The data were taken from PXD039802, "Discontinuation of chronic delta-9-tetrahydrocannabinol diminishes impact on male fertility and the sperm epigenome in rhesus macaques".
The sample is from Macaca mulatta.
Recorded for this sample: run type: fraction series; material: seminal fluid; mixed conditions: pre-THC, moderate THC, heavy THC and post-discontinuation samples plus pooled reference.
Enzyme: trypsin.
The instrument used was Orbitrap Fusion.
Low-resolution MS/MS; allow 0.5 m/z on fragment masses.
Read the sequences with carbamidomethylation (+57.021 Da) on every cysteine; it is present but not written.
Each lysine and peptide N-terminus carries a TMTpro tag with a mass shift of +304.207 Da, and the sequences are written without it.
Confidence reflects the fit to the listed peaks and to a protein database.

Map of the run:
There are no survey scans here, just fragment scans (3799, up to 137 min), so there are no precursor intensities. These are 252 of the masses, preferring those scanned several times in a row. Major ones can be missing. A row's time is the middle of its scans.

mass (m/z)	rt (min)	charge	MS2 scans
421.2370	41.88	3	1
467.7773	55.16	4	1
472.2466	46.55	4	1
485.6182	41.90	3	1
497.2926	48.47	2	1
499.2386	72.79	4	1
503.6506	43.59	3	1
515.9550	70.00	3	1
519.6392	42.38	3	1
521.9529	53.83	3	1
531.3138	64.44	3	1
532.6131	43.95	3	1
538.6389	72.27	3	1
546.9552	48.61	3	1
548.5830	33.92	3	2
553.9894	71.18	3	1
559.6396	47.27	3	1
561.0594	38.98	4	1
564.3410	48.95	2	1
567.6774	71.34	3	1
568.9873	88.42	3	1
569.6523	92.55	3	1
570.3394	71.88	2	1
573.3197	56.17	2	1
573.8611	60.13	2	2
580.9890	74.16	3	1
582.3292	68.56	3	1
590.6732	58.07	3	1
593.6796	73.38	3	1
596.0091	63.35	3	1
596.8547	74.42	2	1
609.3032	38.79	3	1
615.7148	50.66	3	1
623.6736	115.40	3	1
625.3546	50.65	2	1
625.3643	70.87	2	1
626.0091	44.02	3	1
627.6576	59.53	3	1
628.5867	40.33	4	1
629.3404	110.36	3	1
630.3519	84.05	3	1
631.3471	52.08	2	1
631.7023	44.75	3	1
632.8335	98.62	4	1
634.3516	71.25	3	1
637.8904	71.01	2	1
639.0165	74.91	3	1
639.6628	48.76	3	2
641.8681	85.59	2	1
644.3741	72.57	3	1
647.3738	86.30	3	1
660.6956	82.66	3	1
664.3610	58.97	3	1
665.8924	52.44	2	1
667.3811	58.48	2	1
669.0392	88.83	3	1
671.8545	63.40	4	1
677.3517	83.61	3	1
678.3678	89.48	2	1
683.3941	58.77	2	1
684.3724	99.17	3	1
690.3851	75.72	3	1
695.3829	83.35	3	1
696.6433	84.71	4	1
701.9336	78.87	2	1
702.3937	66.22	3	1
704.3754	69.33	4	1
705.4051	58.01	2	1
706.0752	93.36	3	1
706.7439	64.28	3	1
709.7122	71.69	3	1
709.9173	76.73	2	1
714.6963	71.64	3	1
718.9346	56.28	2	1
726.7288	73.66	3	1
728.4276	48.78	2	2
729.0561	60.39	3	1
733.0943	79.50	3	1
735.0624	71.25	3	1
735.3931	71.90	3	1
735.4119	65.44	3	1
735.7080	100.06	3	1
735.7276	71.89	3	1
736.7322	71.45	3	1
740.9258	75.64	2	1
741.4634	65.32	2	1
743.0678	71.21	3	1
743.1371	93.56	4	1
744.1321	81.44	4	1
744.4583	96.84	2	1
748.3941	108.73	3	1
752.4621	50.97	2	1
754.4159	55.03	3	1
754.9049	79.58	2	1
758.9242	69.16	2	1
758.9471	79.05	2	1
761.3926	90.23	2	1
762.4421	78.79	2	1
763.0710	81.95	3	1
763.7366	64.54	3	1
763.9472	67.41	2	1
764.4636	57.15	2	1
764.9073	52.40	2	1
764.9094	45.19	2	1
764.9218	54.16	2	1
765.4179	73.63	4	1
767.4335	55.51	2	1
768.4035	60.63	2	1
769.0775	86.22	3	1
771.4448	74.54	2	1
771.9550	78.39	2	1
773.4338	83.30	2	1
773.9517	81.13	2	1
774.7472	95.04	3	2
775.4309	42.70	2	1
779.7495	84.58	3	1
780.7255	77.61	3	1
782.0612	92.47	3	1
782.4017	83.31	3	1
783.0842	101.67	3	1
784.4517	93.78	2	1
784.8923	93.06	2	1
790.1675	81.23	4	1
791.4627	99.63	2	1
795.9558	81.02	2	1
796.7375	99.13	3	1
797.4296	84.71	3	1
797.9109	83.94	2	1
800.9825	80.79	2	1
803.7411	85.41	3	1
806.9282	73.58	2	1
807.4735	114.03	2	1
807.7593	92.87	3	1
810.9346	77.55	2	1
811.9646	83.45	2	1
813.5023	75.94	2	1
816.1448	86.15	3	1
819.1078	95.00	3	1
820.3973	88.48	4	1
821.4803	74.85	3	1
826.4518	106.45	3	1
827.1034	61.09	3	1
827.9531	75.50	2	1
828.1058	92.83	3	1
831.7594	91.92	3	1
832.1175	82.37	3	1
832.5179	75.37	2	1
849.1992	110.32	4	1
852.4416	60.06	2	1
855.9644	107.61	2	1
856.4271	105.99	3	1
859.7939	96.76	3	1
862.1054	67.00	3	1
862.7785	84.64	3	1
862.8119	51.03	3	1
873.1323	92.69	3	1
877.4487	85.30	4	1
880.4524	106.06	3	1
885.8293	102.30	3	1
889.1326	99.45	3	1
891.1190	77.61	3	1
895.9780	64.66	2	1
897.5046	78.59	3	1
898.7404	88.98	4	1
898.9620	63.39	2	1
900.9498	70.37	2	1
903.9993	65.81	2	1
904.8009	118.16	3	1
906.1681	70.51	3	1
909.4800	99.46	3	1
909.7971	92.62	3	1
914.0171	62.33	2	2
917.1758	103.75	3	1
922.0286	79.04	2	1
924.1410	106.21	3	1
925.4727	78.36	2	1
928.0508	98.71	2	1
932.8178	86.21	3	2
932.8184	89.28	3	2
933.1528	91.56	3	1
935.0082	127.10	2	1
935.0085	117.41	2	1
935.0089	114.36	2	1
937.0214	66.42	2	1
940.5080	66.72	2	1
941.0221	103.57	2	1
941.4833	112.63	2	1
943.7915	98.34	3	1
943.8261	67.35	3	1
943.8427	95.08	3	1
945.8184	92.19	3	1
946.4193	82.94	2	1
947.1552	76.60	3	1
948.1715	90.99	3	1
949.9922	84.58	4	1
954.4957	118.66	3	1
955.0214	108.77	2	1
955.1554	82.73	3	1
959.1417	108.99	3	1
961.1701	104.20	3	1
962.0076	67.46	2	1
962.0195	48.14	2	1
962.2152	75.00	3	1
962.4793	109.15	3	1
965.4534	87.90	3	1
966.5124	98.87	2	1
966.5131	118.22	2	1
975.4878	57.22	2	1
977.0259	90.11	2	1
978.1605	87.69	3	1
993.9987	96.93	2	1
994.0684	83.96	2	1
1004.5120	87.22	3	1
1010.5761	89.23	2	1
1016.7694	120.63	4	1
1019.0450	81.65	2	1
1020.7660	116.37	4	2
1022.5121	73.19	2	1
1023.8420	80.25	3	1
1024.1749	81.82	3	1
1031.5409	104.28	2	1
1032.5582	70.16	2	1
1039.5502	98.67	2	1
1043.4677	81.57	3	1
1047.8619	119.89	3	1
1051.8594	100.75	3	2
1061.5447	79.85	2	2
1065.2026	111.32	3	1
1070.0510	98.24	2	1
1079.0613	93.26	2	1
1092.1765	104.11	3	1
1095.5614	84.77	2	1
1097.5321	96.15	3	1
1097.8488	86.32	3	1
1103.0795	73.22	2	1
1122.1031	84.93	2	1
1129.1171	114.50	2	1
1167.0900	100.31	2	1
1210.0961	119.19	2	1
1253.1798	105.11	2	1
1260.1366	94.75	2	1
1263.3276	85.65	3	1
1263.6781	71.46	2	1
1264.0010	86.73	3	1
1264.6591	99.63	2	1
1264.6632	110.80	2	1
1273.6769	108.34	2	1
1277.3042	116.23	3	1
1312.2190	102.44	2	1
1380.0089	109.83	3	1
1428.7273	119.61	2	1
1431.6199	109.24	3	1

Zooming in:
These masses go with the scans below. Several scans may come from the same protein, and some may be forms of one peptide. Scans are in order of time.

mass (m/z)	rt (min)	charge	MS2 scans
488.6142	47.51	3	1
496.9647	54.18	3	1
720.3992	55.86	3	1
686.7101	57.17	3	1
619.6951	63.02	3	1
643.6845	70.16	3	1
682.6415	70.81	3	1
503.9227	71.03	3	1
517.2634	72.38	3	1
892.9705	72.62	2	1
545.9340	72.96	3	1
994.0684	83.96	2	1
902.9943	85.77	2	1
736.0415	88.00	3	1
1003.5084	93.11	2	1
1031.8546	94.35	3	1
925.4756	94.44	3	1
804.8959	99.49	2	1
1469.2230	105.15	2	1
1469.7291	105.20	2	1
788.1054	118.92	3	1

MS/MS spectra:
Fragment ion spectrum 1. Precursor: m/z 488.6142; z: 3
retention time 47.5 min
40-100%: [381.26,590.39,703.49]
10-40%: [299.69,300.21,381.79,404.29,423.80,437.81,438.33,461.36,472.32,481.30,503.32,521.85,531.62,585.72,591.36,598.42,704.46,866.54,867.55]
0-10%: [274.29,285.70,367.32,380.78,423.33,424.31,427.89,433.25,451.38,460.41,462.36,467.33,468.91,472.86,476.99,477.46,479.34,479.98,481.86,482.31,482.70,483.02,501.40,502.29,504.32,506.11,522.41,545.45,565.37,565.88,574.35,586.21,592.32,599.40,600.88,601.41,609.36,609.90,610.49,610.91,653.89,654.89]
Possible peptides:
#1 GVHYISVSAAR (99%)
From: Dystroglycan 1 (DAG1, I0FPJ6)
Fragment assignments: b3(2+) 299.69, b4(2+) 381.26, y4 404.29, b5(2+) 437.81, b2 461.36, b2+i 462.36, b6-18(2+) 472.32, b6(2+) 481.30, y9(2+) 502.29, y5 503.32, y5+i 504.32, b7-18(2+) 521.85, b8(2+) 574.35, y6 590.39, y6+i 591.36, b3 598.42, b3+i 599.40, b9(2+) 609.90, y7 703.49, y7+i 704.46, y8 866.54, y8+i 867.55

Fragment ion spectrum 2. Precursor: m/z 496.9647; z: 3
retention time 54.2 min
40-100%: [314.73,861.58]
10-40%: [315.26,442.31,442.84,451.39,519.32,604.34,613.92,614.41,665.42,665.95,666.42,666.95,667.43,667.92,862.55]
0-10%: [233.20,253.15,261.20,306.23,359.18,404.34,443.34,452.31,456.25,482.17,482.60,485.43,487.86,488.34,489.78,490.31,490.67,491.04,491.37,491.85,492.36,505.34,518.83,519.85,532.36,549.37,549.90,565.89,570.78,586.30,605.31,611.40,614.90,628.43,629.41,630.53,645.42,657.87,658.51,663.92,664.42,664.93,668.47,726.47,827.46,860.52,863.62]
Possible peptides:
#1 VQLTDIRPSR (99%)
From: Anosmin-1 (ANOS1, F7E9U7)
Fragment assignments: y5(2+) 314.73, y3 359.18, b1 404.34, b2 532.36, b7(2+) 565.89, b8(2+) 614.41, b3 645.42, b5 861.58, b5+i 862.55

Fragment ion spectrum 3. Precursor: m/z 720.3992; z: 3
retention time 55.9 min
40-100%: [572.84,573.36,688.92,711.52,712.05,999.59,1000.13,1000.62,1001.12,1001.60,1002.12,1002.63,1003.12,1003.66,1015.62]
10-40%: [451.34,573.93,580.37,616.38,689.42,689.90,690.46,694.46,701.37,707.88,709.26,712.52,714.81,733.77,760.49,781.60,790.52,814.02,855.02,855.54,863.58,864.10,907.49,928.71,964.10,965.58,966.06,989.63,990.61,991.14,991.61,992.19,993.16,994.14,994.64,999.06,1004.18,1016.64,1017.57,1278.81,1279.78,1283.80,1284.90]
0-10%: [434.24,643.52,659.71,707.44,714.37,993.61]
Possible peptides:
#1 EYKDSFSNEK (99%)
From: Attractin (ATRN, F6X837)
Fragment assignments: b1 434.24, y1 451.34, b4(2+) 572.84, y2 580.37, b5(2+) 616.38, y3 694.46, parent-18(3+) 714.81, b7(2+) 733.77, y4 or b8-18(2+) 781.60, b8(2+) 790.52, y9(2+) 863.58, y5 928.71, y6 1015.62, y6+i 1016.64

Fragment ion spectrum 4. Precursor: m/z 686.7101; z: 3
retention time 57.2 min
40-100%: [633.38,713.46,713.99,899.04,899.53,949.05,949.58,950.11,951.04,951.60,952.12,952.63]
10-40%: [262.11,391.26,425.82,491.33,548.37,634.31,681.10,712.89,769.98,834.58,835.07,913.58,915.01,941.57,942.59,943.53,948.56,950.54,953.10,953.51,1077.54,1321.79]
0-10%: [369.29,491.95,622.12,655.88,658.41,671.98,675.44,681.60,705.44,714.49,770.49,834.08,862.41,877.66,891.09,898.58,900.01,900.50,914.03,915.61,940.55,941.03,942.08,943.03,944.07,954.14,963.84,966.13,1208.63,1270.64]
Possible peptides:
#1 KLMNTNDLEESR (99%)
From: Legumain (LGMN, G7MZ11)
Fragment assignments: y2 262.11, b1(2+) 369.29, y3 391.26, b2(2+) 425.82, b3(2+) 491.33, b4(2+) 548.37, y5 633.38, y5+i 634.31, b6(2+) 655.88, parent-18(3+) 681.10, b7(2+) 713.46, b8(2+) 769.98, b9(2+) 834.58, y7 862.41, b10(2+) 899.04, b11(2+) 942.59, y9 1077.54, y10 1208.63, y11 1321.79

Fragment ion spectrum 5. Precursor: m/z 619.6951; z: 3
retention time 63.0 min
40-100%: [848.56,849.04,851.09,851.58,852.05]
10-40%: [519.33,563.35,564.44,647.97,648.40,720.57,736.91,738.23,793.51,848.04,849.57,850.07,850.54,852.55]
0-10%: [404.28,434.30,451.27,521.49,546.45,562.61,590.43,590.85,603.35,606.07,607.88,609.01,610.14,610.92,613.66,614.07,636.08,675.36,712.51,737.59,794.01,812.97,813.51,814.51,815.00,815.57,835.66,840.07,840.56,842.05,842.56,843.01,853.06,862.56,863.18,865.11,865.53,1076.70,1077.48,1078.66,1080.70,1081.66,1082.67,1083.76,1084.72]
Possible peptides:
#1 EEYSNLKLPR (90%)
From: Attractin (ATRN, F6X837)
Fragment assignments: b1 434.30, b2 563.35, y8(2+) 647.97, y9(2+) 712.51, b7(2+) 736.91, b8(2+) 793.51, b4 813.51, b9(2+) 842.05

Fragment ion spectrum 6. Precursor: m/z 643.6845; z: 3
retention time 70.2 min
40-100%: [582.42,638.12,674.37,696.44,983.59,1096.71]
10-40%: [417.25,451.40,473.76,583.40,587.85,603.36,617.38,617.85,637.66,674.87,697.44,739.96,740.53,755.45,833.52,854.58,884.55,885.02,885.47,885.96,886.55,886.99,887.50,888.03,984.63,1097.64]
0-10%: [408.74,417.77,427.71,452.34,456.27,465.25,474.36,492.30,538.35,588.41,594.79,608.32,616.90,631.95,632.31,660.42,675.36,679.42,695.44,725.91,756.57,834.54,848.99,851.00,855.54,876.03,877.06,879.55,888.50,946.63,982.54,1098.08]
Possible peptides:
#1 SFSEVELHNMK (99%)
From: Dystroglycan 1 (DAG1, I0FPJ6)
Fragment assignments: y4(2+) 417.25, y1 451.40, y1+i 452.34, y5(2+) 473.76, b6(2+) 492.30, y6(2+) 538.35, y2 582.42, y2+i 583.40, y7(2+) 587.85, b8(2+) 617.38, parent-18(3+) 638.12, b9(2+) 674.37, y3-17 679.42, y3 696.44, y3+i 697.44, b10(2+) 739.96, b4 755.45, b4+i 756.57, y4 833.52, y4+i 834.54, b5 854.58, b5+i 855.54, y5 946.63, b6 983.59, b6+i 984.63, b7 1096.71, b7+i 1097.64

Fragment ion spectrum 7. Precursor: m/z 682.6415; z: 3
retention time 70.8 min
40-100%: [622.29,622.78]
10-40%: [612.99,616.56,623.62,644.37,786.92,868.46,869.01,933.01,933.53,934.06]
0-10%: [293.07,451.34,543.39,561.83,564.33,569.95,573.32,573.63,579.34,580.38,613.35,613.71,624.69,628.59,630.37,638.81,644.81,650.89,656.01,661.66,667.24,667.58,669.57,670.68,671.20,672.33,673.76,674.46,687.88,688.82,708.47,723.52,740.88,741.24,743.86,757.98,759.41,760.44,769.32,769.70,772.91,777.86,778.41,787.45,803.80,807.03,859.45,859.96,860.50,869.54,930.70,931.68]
Possible peptides:
#1 THCFNWHSPTYEY (99%)
From: Legumain (LGMN, G7MZ11)
Fragment assignments: b2 543.39, b12(3+) 622.78, b7(2+) 644.37, y5 672.33, y6 759.41, b10(2+) 786.92, b11-18(2+) 859.45, b11(2+) 868.46, b12(2+) 933.01

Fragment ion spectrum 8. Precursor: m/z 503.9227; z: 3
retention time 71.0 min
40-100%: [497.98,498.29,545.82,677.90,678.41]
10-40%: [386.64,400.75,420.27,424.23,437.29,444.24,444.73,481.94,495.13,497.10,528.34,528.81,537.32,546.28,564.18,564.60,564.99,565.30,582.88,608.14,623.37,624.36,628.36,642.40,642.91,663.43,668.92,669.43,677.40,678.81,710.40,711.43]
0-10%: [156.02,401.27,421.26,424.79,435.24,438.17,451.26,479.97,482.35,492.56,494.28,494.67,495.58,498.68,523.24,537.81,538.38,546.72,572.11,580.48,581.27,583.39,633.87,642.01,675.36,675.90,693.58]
Possible peptides:
#1 DGWHSWPIAH (99%)
From: Hemopexin (EGK_06541, G7NE15)
Fragment assignments: y1 156.02, b4(2+) 400.75, b1 420.27, b1+i 421.26, y7(2+) 424.23, b5-18(2+) 435.24, y4 437.29, y4+i 438.17, b5(2+) 444.24, parent-18(3+) 497.98, b6(2+) 537.32, y9(2+) 545.82, y5 623.37, b8(2+) 642.40, b3 663.43, b9-18(2+) 668.92, b9(2+) 677.90, y6 710.40, y6+i 711.43

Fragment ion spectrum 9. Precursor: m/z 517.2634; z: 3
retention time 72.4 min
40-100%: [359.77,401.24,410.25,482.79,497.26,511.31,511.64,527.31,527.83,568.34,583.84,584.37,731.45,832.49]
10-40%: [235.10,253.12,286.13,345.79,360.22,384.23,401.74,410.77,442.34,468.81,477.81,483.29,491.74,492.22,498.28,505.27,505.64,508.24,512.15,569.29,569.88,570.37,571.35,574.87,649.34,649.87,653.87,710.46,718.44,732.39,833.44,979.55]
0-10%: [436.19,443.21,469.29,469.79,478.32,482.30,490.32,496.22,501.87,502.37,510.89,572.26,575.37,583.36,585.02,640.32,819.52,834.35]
Possible peptides:
#1 HEFTYALMPH (99%)
From: Alpha-mannosidase 2C1 (MAN2C1, I0FGW0)
Fragment assignments: y2 253.12, b2(2+) 286.13, b3(2+) 359.77, y3 384.23, b4(2+) 410.25, b1 442.34, b1+i 443.21, b5-18(2+) 482.79, y8(2+) 490.32, b5(2+) 491.74, y4 497.26, y4+i 498.28, parent-18(3+) 511.31, b6(2+) 527.31, y5 568.34, y5+i 569.29, b2 571.35, b2+i 572.26, b7-18(2+) 574.87, b7(2+) 583.84, b8-18(2+) 640.32, b8(2+) 649.34, b3 718.44, y6 731.45, y6+i 732.39, b4 819.52, y7 832.49, y7+i 833.44, y8 979.55

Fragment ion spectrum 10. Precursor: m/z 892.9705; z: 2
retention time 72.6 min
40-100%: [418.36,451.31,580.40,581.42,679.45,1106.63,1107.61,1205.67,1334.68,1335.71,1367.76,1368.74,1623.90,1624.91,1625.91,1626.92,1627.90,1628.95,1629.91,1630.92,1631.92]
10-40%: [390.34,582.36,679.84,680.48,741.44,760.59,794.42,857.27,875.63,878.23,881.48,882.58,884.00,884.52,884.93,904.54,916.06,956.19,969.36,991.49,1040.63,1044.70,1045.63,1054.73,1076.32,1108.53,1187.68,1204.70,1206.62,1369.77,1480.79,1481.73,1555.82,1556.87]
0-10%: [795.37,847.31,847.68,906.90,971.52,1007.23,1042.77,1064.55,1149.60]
Possible peptides:
#1 LYCYSDVEK (99%)
From: Hemopexin (EGK_06541, G7NE15)
Fragment assignments: a1 390.34, b1 418.36, y1 451.31, y2 580.40, y3 679.45, b3 741.44, y4 794.42, y4+i 795.37, y5 881.48, y5+i 882.58, parent-18(2+) 884.00, b4 904.54, b5 991.49, y6 1044.70, y6+i 1045.63, b6 1106.63, b6+i 1107.61, b7-18 or y7-17 1187.68, y7 1204.70, b7 1205.67, b7+i 1206.62, b8 1334.68, b8+i 1335.71, y8 1367.76, y8+i 1368.74

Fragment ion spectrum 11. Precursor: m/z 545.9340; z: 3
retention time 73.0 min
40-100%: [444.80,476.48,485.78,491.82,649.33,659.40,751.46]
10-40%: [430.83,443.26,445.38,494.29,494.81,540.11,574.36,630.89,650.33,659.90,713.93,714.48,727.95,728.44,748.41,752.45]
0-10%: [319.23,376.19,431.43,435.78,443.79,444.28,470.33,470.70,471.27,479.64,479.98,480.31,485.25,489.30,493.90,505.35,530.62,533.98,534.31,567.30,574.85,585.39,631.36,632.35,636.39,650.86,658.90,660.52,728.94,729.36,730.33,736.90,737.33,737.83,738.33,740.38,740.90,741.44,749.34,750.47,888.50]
Possible peptides:
#1 LSMDHVCLGHY (99%)
From: Legumain (LGMN, G7MZ11)
Fragment assignments: y2 319.23, y3 376.19, y7(2+) 443.26, b5(2+) 444.80, y4 489.30, b6(2+) 494.29, b2 505.35, parent-18(3+) 540.11, b7(2+) 574.36, b8(2+) 630.89, b3 636.39, y5 649.33, y5+i 650.33, b9(2+) 659.40, b10(2+) 727.95, y6 748.41, y6+i 749.34, b4 751.46, b4+i 752.45, b5 888.50

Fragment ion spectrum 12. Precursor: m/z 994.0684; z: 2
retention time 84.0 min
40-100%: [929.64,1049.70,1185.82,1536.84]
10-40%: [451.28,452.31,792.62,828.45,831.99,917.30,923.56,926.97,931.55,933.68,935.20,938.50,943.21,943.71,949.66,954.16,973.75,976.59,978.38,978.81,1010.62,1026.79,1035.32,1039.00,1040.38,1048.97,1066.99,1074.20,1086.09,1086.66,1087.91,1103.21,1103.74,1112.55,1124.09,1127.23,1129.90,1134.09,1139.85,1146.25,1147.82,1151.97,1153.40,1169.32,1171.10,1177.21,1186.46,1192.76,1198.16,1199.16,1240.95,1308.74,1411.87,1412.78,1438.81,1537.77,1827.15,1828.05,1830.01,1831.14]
Possible peptides:
#1 FTELQSGQLEVK (90%)
From: Anosmin-1 (ANOS1, F7E9U7)
Fragment assignments: y1 451.28, y4 792.62, b5 923.56, b6 1010.62, b7-18 1049.70, y8 1192.76, b9 1308.74, b11 1536.84, b11+i 1537.77

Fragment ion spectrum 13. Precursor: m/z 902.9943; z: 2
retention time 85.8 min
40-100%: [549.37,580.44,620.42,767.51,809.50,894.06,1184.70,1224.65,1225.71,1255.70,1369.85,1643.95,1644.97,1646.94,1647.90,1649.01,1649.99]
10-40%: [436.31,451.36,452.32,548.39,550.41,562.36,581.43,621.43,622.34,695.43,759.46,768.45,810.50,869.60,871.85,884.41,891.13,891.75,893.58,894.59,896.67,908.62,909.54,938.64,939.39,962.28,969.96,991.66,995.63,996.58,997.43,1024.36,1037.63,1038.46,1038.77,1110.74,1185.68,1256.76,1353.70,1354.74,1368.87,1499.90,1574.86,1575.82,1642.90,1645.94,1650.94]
Possible peptides:
#1 EFPMVSAGTEK picked at isotope +1 (99%)
From: Arb2 domain-containing protein (EGK_11242, G7MK22)
Fragment assignments: y1 451.36, y1+i 452.32, y2 580.44, b2 581.43, y5 or b4 809.50, parent-18(2+) 893.58, y6 896.67, b5 908.62, y7 995.63, b9 1224.65, b9+i 1225.71, b10 1353.70

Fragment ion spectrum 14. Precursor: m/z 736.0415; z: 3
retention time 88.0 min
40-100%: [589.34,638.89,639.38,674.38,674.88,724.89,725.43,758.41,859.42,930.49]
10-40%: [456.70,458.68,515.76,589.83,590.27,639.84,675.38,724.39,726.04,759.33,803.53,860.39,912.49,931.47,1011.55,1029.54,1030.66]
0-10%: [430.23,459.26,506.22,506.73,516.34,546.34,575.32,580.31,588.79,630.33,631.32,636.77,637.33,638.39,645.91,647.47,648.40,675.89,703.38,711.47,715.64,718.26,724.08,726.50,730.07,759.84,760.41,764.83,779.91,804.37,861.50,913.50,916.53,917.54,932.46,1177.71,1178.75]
Possible peptides:
#1 YYTAINFVATPDEQNR (99%)
From: Attractin (ATRN, F6X837)
Fragment assignments: y7(2+) 430.23, y4 546.34, y10(2+) 588.79, b8(2+) 638.89, y11(2+) 645.91, b9(2+) 674.38, b10(2+) 724.89, y6 758.41, y6+i 759.33, b4 803.53, b4+i 804.37, y7 859.42, y7+i 860.39, y8-18 912.49, y8-18+i 913.50, b5 916.53, b5+i 917.54, y8 930.49, y8+i 931.47, y9-18 1011.55, y9 1029.54, b6 1030.66, b7 1177.71, b7+i 1178.75

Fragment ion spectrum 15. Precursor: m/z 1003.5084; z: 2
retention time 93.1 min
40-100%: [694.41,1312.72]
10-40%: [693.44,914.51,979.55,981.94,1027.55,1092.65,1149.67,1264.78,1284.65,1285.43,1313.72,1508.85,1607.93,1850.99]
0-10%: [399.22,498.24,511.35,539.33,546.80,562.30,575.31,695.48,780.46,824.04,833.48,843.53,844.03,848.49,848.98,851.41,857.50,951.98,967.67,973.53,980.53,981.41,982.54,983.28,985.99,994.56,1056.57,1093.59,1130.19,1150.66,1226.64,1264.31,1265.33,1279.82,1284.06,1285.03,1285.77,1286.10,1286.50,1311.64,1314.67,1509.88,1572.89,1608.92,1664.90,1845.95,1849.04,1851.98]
Possible peptides:
#1 EGAMSAQLGYPVVGWH (99%)
From: Dystroglycan 1 (DAG1, I0FPJ6)
Fragment assignments: y3 399.22, y4 498.24, b3 562.30, b4 693.44, y6 694.41, y6+i 695.48, b5 780.46, b6-18 833.48, b6 851.41, y7 857.50, y8 914.51, b7 979.55, b7+i 980.53, parent-18(2+) 994.56, y9 1027.55, b8 1092.65, b8+i 1093.59, b9 1149.67, b9+i 1150.66, y11 1226.64, a10 1284.65, b10 1312.72, y12 1313.72, y12+i 1314.67, b12 1508.85, b12+i 1509.88, y15 1572.89, b13 1607.93, b13+i 1608.92, b14 1664.90, b15 1850.99, b15+i 1851.98

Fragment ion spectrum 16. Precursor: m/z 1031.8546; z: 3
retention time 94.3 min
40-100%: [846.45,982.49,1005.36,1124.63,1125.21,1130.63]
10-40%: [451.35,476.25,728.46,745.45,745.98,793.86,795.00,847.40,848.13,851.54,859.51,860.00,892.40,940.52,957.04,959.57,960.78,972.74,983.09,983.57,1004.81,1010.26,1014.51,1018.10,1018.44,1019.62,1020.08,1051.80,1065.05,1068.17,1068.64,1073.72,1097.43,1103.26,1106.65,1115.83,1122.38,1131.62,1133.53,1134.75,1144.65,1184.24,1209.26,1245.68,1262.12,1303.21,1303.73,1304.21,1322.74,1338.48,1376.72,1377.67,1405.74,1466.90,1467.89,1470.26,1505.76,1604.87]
Possible peptides:
#1 RGQFVPVGGTWVEMDGNLPSGEAMVR (90%)
From: Alpha-mannosidase 2C1 (MAN2C1, I0FGW0)
Fragment assignments: y4 476.25, b11(2+) 745.45, b12(2+) 795.00, y8 846.45, y8+i 847.40, b13(2+) 859.51, y9 959.57, b15(2+) 982.49, b17(2+) 1068.17, y10 1073.72, b18-18(2+) 1115.83, b18(2+) 1124.63, y11 1130.63, y11+i 1131.62, y12 1245.68, b10 1303.73, y13 1376.72, y13+i 1377.67, y14 1505.76, y15 1604.87

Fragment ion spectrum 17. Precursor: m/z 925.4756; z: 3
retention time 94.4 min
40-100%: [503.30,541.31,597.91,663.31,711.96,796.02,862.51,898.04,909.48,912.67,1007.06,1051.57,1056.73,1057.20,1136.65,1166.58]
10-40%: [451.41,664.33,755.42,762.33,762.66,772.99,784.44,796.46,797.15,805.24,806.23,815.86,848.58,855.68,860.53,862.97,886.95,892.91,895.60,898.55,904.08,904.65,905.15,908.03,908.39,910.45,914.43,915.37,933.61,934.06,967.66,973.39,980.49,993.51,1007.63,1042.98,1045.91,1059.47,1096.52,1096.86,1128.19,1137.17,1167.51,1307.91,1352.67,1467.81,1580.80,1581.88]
Possible peptides:
#1 EVGSPHGIILDSVDAAFVCPGSSR (99%)
From: Hemopexin (EGK_06541, G7NE15)
Fragment assignments: y5 503.30, b8(2+) 541.31, b9(2+) 597.91, y6 663.31, y6+i 664.33, b11(2+) 711.96, b12(2+) 755.42, y7 762.33, b13-18(2+) 796.02, b13(2+) 805.24, b14(2+) 862.51, b15(2+) 898.04, y17(2+) 904.08, y8 909.48, y8+i 910.45, b16(2+) 933.61, y9 980.49, b17(2+) 1007.06, y10 1051.57, b18(2+) 1056.73, b19(2+) 1136.65, y11 1166.58, y11+i 1167.51, b10 1307.91, y13 1352.67, y14 1467.81, y15 1580.80, y15+i 1581.88

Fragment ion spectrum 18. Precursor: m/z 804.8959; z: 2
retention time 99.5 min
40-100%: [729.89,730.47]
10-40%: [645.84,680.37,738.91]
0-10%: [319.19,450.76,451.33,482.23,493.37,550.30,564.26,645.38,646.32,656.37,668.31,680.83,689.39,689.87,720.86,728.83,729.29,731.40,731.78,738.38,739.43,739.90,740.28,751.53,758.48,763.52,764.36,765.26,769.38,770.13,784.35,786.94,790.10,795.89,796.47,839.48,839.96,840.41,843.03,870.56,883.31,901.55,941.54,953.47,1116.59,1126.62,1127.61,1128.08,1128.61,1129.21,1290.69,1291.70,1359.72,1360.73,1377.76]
Possible peptides:
#1 STYLGDWYSVN (90%)
From: Legumain (LGMN, G7MZ11)
Fragment assignments: y4 482.23, b3 656.37, b4 769.38, y7 840.41, b6 941.54, y8 953.47, b7 1127.61, b8 1290.69, b8+i 1291.70, b9-18 1359.72, b9-18+i 1360.73, b9 1377.76

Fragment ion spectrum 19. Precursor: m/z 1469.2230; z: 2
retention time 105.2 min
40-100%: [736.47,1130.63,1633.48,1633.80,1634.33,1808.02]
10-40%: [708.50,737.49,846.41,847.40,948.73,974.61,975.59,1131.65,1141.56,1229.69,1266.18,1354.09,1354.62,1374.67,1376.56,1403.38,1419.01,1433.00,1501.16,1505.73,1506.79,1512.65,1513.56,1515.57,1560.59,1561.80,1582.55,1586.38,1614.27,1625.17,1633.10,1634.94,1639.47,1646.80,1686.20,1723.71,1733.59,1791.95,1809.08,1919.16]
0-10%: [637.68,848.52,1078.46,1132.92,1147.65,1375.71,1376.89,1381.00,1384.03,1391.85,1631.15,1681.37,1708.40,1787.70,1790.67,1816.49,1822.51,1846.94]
Against scan 16, the neutral mass is about 156.11 Da lighter. The peaks in common include scan 16's y8, y11, y13 and y14. Moved by the same mass: that scan's b10 to 1147.65 (b9 here).
Possible peptides:
#1 GQFVPVGGTWVEMDGNLPSGEAMVR (90%)
From: Alpha-mannosidase 2C1 (MAN2C1, I0FGW0)
Fragment assignments: a4 708.50, b4 736.47, b4+i 737.49, y8 846.41, y8+i 847.40, y11 1130.63, y11+i 1131.65, b9 1147.65, y13 1376.56, y14 1505.73, y14+i 1506.79, b14 1808.02, b14+i 1809.08, b15-18 1846.94

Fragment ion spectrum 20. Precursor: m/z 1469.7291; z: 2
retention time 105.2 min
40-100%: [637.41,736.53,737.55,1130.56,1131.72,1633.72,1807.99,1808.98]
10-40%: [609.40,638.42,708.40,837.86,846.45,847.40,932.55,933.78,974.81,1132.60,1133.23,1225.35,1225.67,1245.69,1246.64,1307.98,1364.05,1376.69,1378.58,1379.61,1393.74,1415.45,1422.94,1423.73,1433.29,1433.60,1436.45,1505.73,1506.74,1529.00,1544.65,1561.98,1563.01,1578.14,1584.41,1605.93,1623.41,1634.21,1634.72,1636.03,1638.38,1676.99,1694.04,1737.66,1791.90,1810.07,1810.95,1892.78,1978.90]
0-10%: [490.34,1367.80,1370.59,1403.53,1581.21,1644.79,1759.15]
Possible peptides:
#1 GQFVPVGGTWVEMDGNLPSGEAMVR picked at isotope +1 (85%)
From: Alpha-mannosidase 2C1 (MAN2C1, I0FGW0)
Fragment assignments: b2 490.34, a3 609.40, b3 637.41, b3+i 638.42, a4 708.40, b4 736.53, b4+i 737.55, y8 846.45, b6 932.55, y11 1130.56, y11+i 1131.72, y12 1245.69, y12+i 1246.64, y13 1376.69, y14 1505.73, y14+i 1506.74, b12 1561.98, b12+i 1563.01, b14 1807.99, b16 1978.90

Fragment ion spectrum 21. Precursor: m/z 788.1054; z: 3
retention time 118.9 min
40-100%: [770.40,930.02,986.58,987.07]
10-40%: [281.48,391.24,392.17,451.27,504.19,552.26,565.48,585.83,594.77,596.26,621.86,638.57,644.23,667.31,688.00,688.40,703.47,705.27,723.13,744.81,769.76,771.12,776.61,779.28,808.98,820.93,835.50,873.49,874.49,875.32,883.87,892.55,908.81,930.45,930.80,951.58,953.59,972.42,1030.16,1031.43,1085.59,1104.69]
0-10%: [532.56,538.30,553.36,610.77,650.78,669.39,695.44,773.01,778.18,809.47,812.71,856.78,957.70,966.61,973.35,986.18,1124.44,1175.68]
Possible peptides:
#1 IVSLLAASEAEVEQ[Deamidated]LLSER (65%)
From: Legumain (LGMN, G7MZ11), if the peptide is right
Fragment assignments: y3 391.24, y4 504.19, y9(2+) 552.26, b9(2+) 594.77, b13(2+) 808.98, b14(2+) or a6 873.49, y7 875.32, b15(2+) 930.02, b7 972.42, b7+i 973.35, b16(2+) 986.58, b17(2+) 1030.16

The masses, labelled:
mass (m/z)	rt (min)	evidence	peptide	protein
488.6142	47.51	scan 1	GVHYISVSAAR	DAG1
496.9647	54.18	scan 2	VQLTDIRPSR	ANOS1
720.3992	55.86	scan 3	EYKDSFSNEK	ATRN
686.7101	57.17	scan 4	KLMNTNDLEESR	LGMN
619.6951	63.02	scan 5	EEYSNLKLPR	ATRN
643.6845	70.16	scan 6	SFSEVELHNMK	DAG1
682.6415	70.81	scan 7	THCFNWHSPTYEY	LGMN
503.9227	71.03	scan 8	DGWHSWPIAH	Hemopexin (G7NE15)
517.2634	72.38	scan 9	HEFTYALMPH	MAN2C1
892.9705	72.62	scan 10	LYCYSDVEK	Hemopexin (G7NE15)
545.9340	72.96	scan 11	LSMDHVCLGHY	LGMN
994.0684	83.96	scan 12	FTELQSGQLEVK	ANOS1
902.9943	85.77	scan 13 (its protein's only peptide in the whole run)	EFPMVSAGTEK picked at isotope +1	Arb2 domain-containing protein (G7MK22) (rests on one peptide)
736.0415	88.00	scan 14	YYTAINFVATPDEQNR	ATRN
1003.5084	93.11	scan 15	EGAMSAQLGYPVVGWH	DAG1
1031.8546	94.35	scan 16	RGQFVPVGGTWVEMDGNLPSGEAMVR	MAN2C1
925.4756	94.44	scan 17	EVGSPHGIILDSVDAAFVCPGSSR	Hemopexin (G7NE15)
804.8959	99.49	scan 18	STYLGDWYSVN	LGMN
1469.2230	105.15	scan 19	GQFVPVGGTWVEMDGNLPSGEAMVR	MAN2C1
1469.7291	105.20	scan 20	GQFVPVGGTWVEMDGNLPSGEAMVR picked at isotope +1	MAN2C1
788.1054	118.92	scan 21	IVSLLAASEAEVEQ[Deamidated]LLSER (uncertain)	LGMN, if the peptide is right

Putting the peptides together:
- Scans 1, 6 and 15: 3 peptides of Dystroglycan 1 (DAG1, I0FPJ6). These scans cover residues 126-136, 215-225 and 282-297 of its 894 residues.
- Scans 2 and 12: 2 peptides of Anosmin-1 (ANOS1, F7E9U7). These scans cover residues 192-203 and 248-257 of its 679 residues.
- Scans 3, 5 and 14: 3 peptides of Attractin (ATRN, F6X837). These scans cover residues 333-342, 1177-1192 and 1234-1243 of its 1430 residues.
- Scans 4, 7, 11 and 18: 4 peptides of Legumain (LGMN, G7MZ11). These scans cover residues 226-236, 318-329, 388-400 and 423-433 of its 433 residues. Scan 21 may belong here too.
- Scans 8, 10 and 17: 3 peptides of Hemopexin (EGK_06541, G7NE15). These scans cover residues 290-299, 348-371 and 433-441 of its 462 residues.
- Scans 9, 16, 19 and 20: 3 peptides of Alpha-mannosidase 2C1 (MAN2C1, I0FGW0). These scans cover residues 323-348 and 902-911 of its 1040 residues.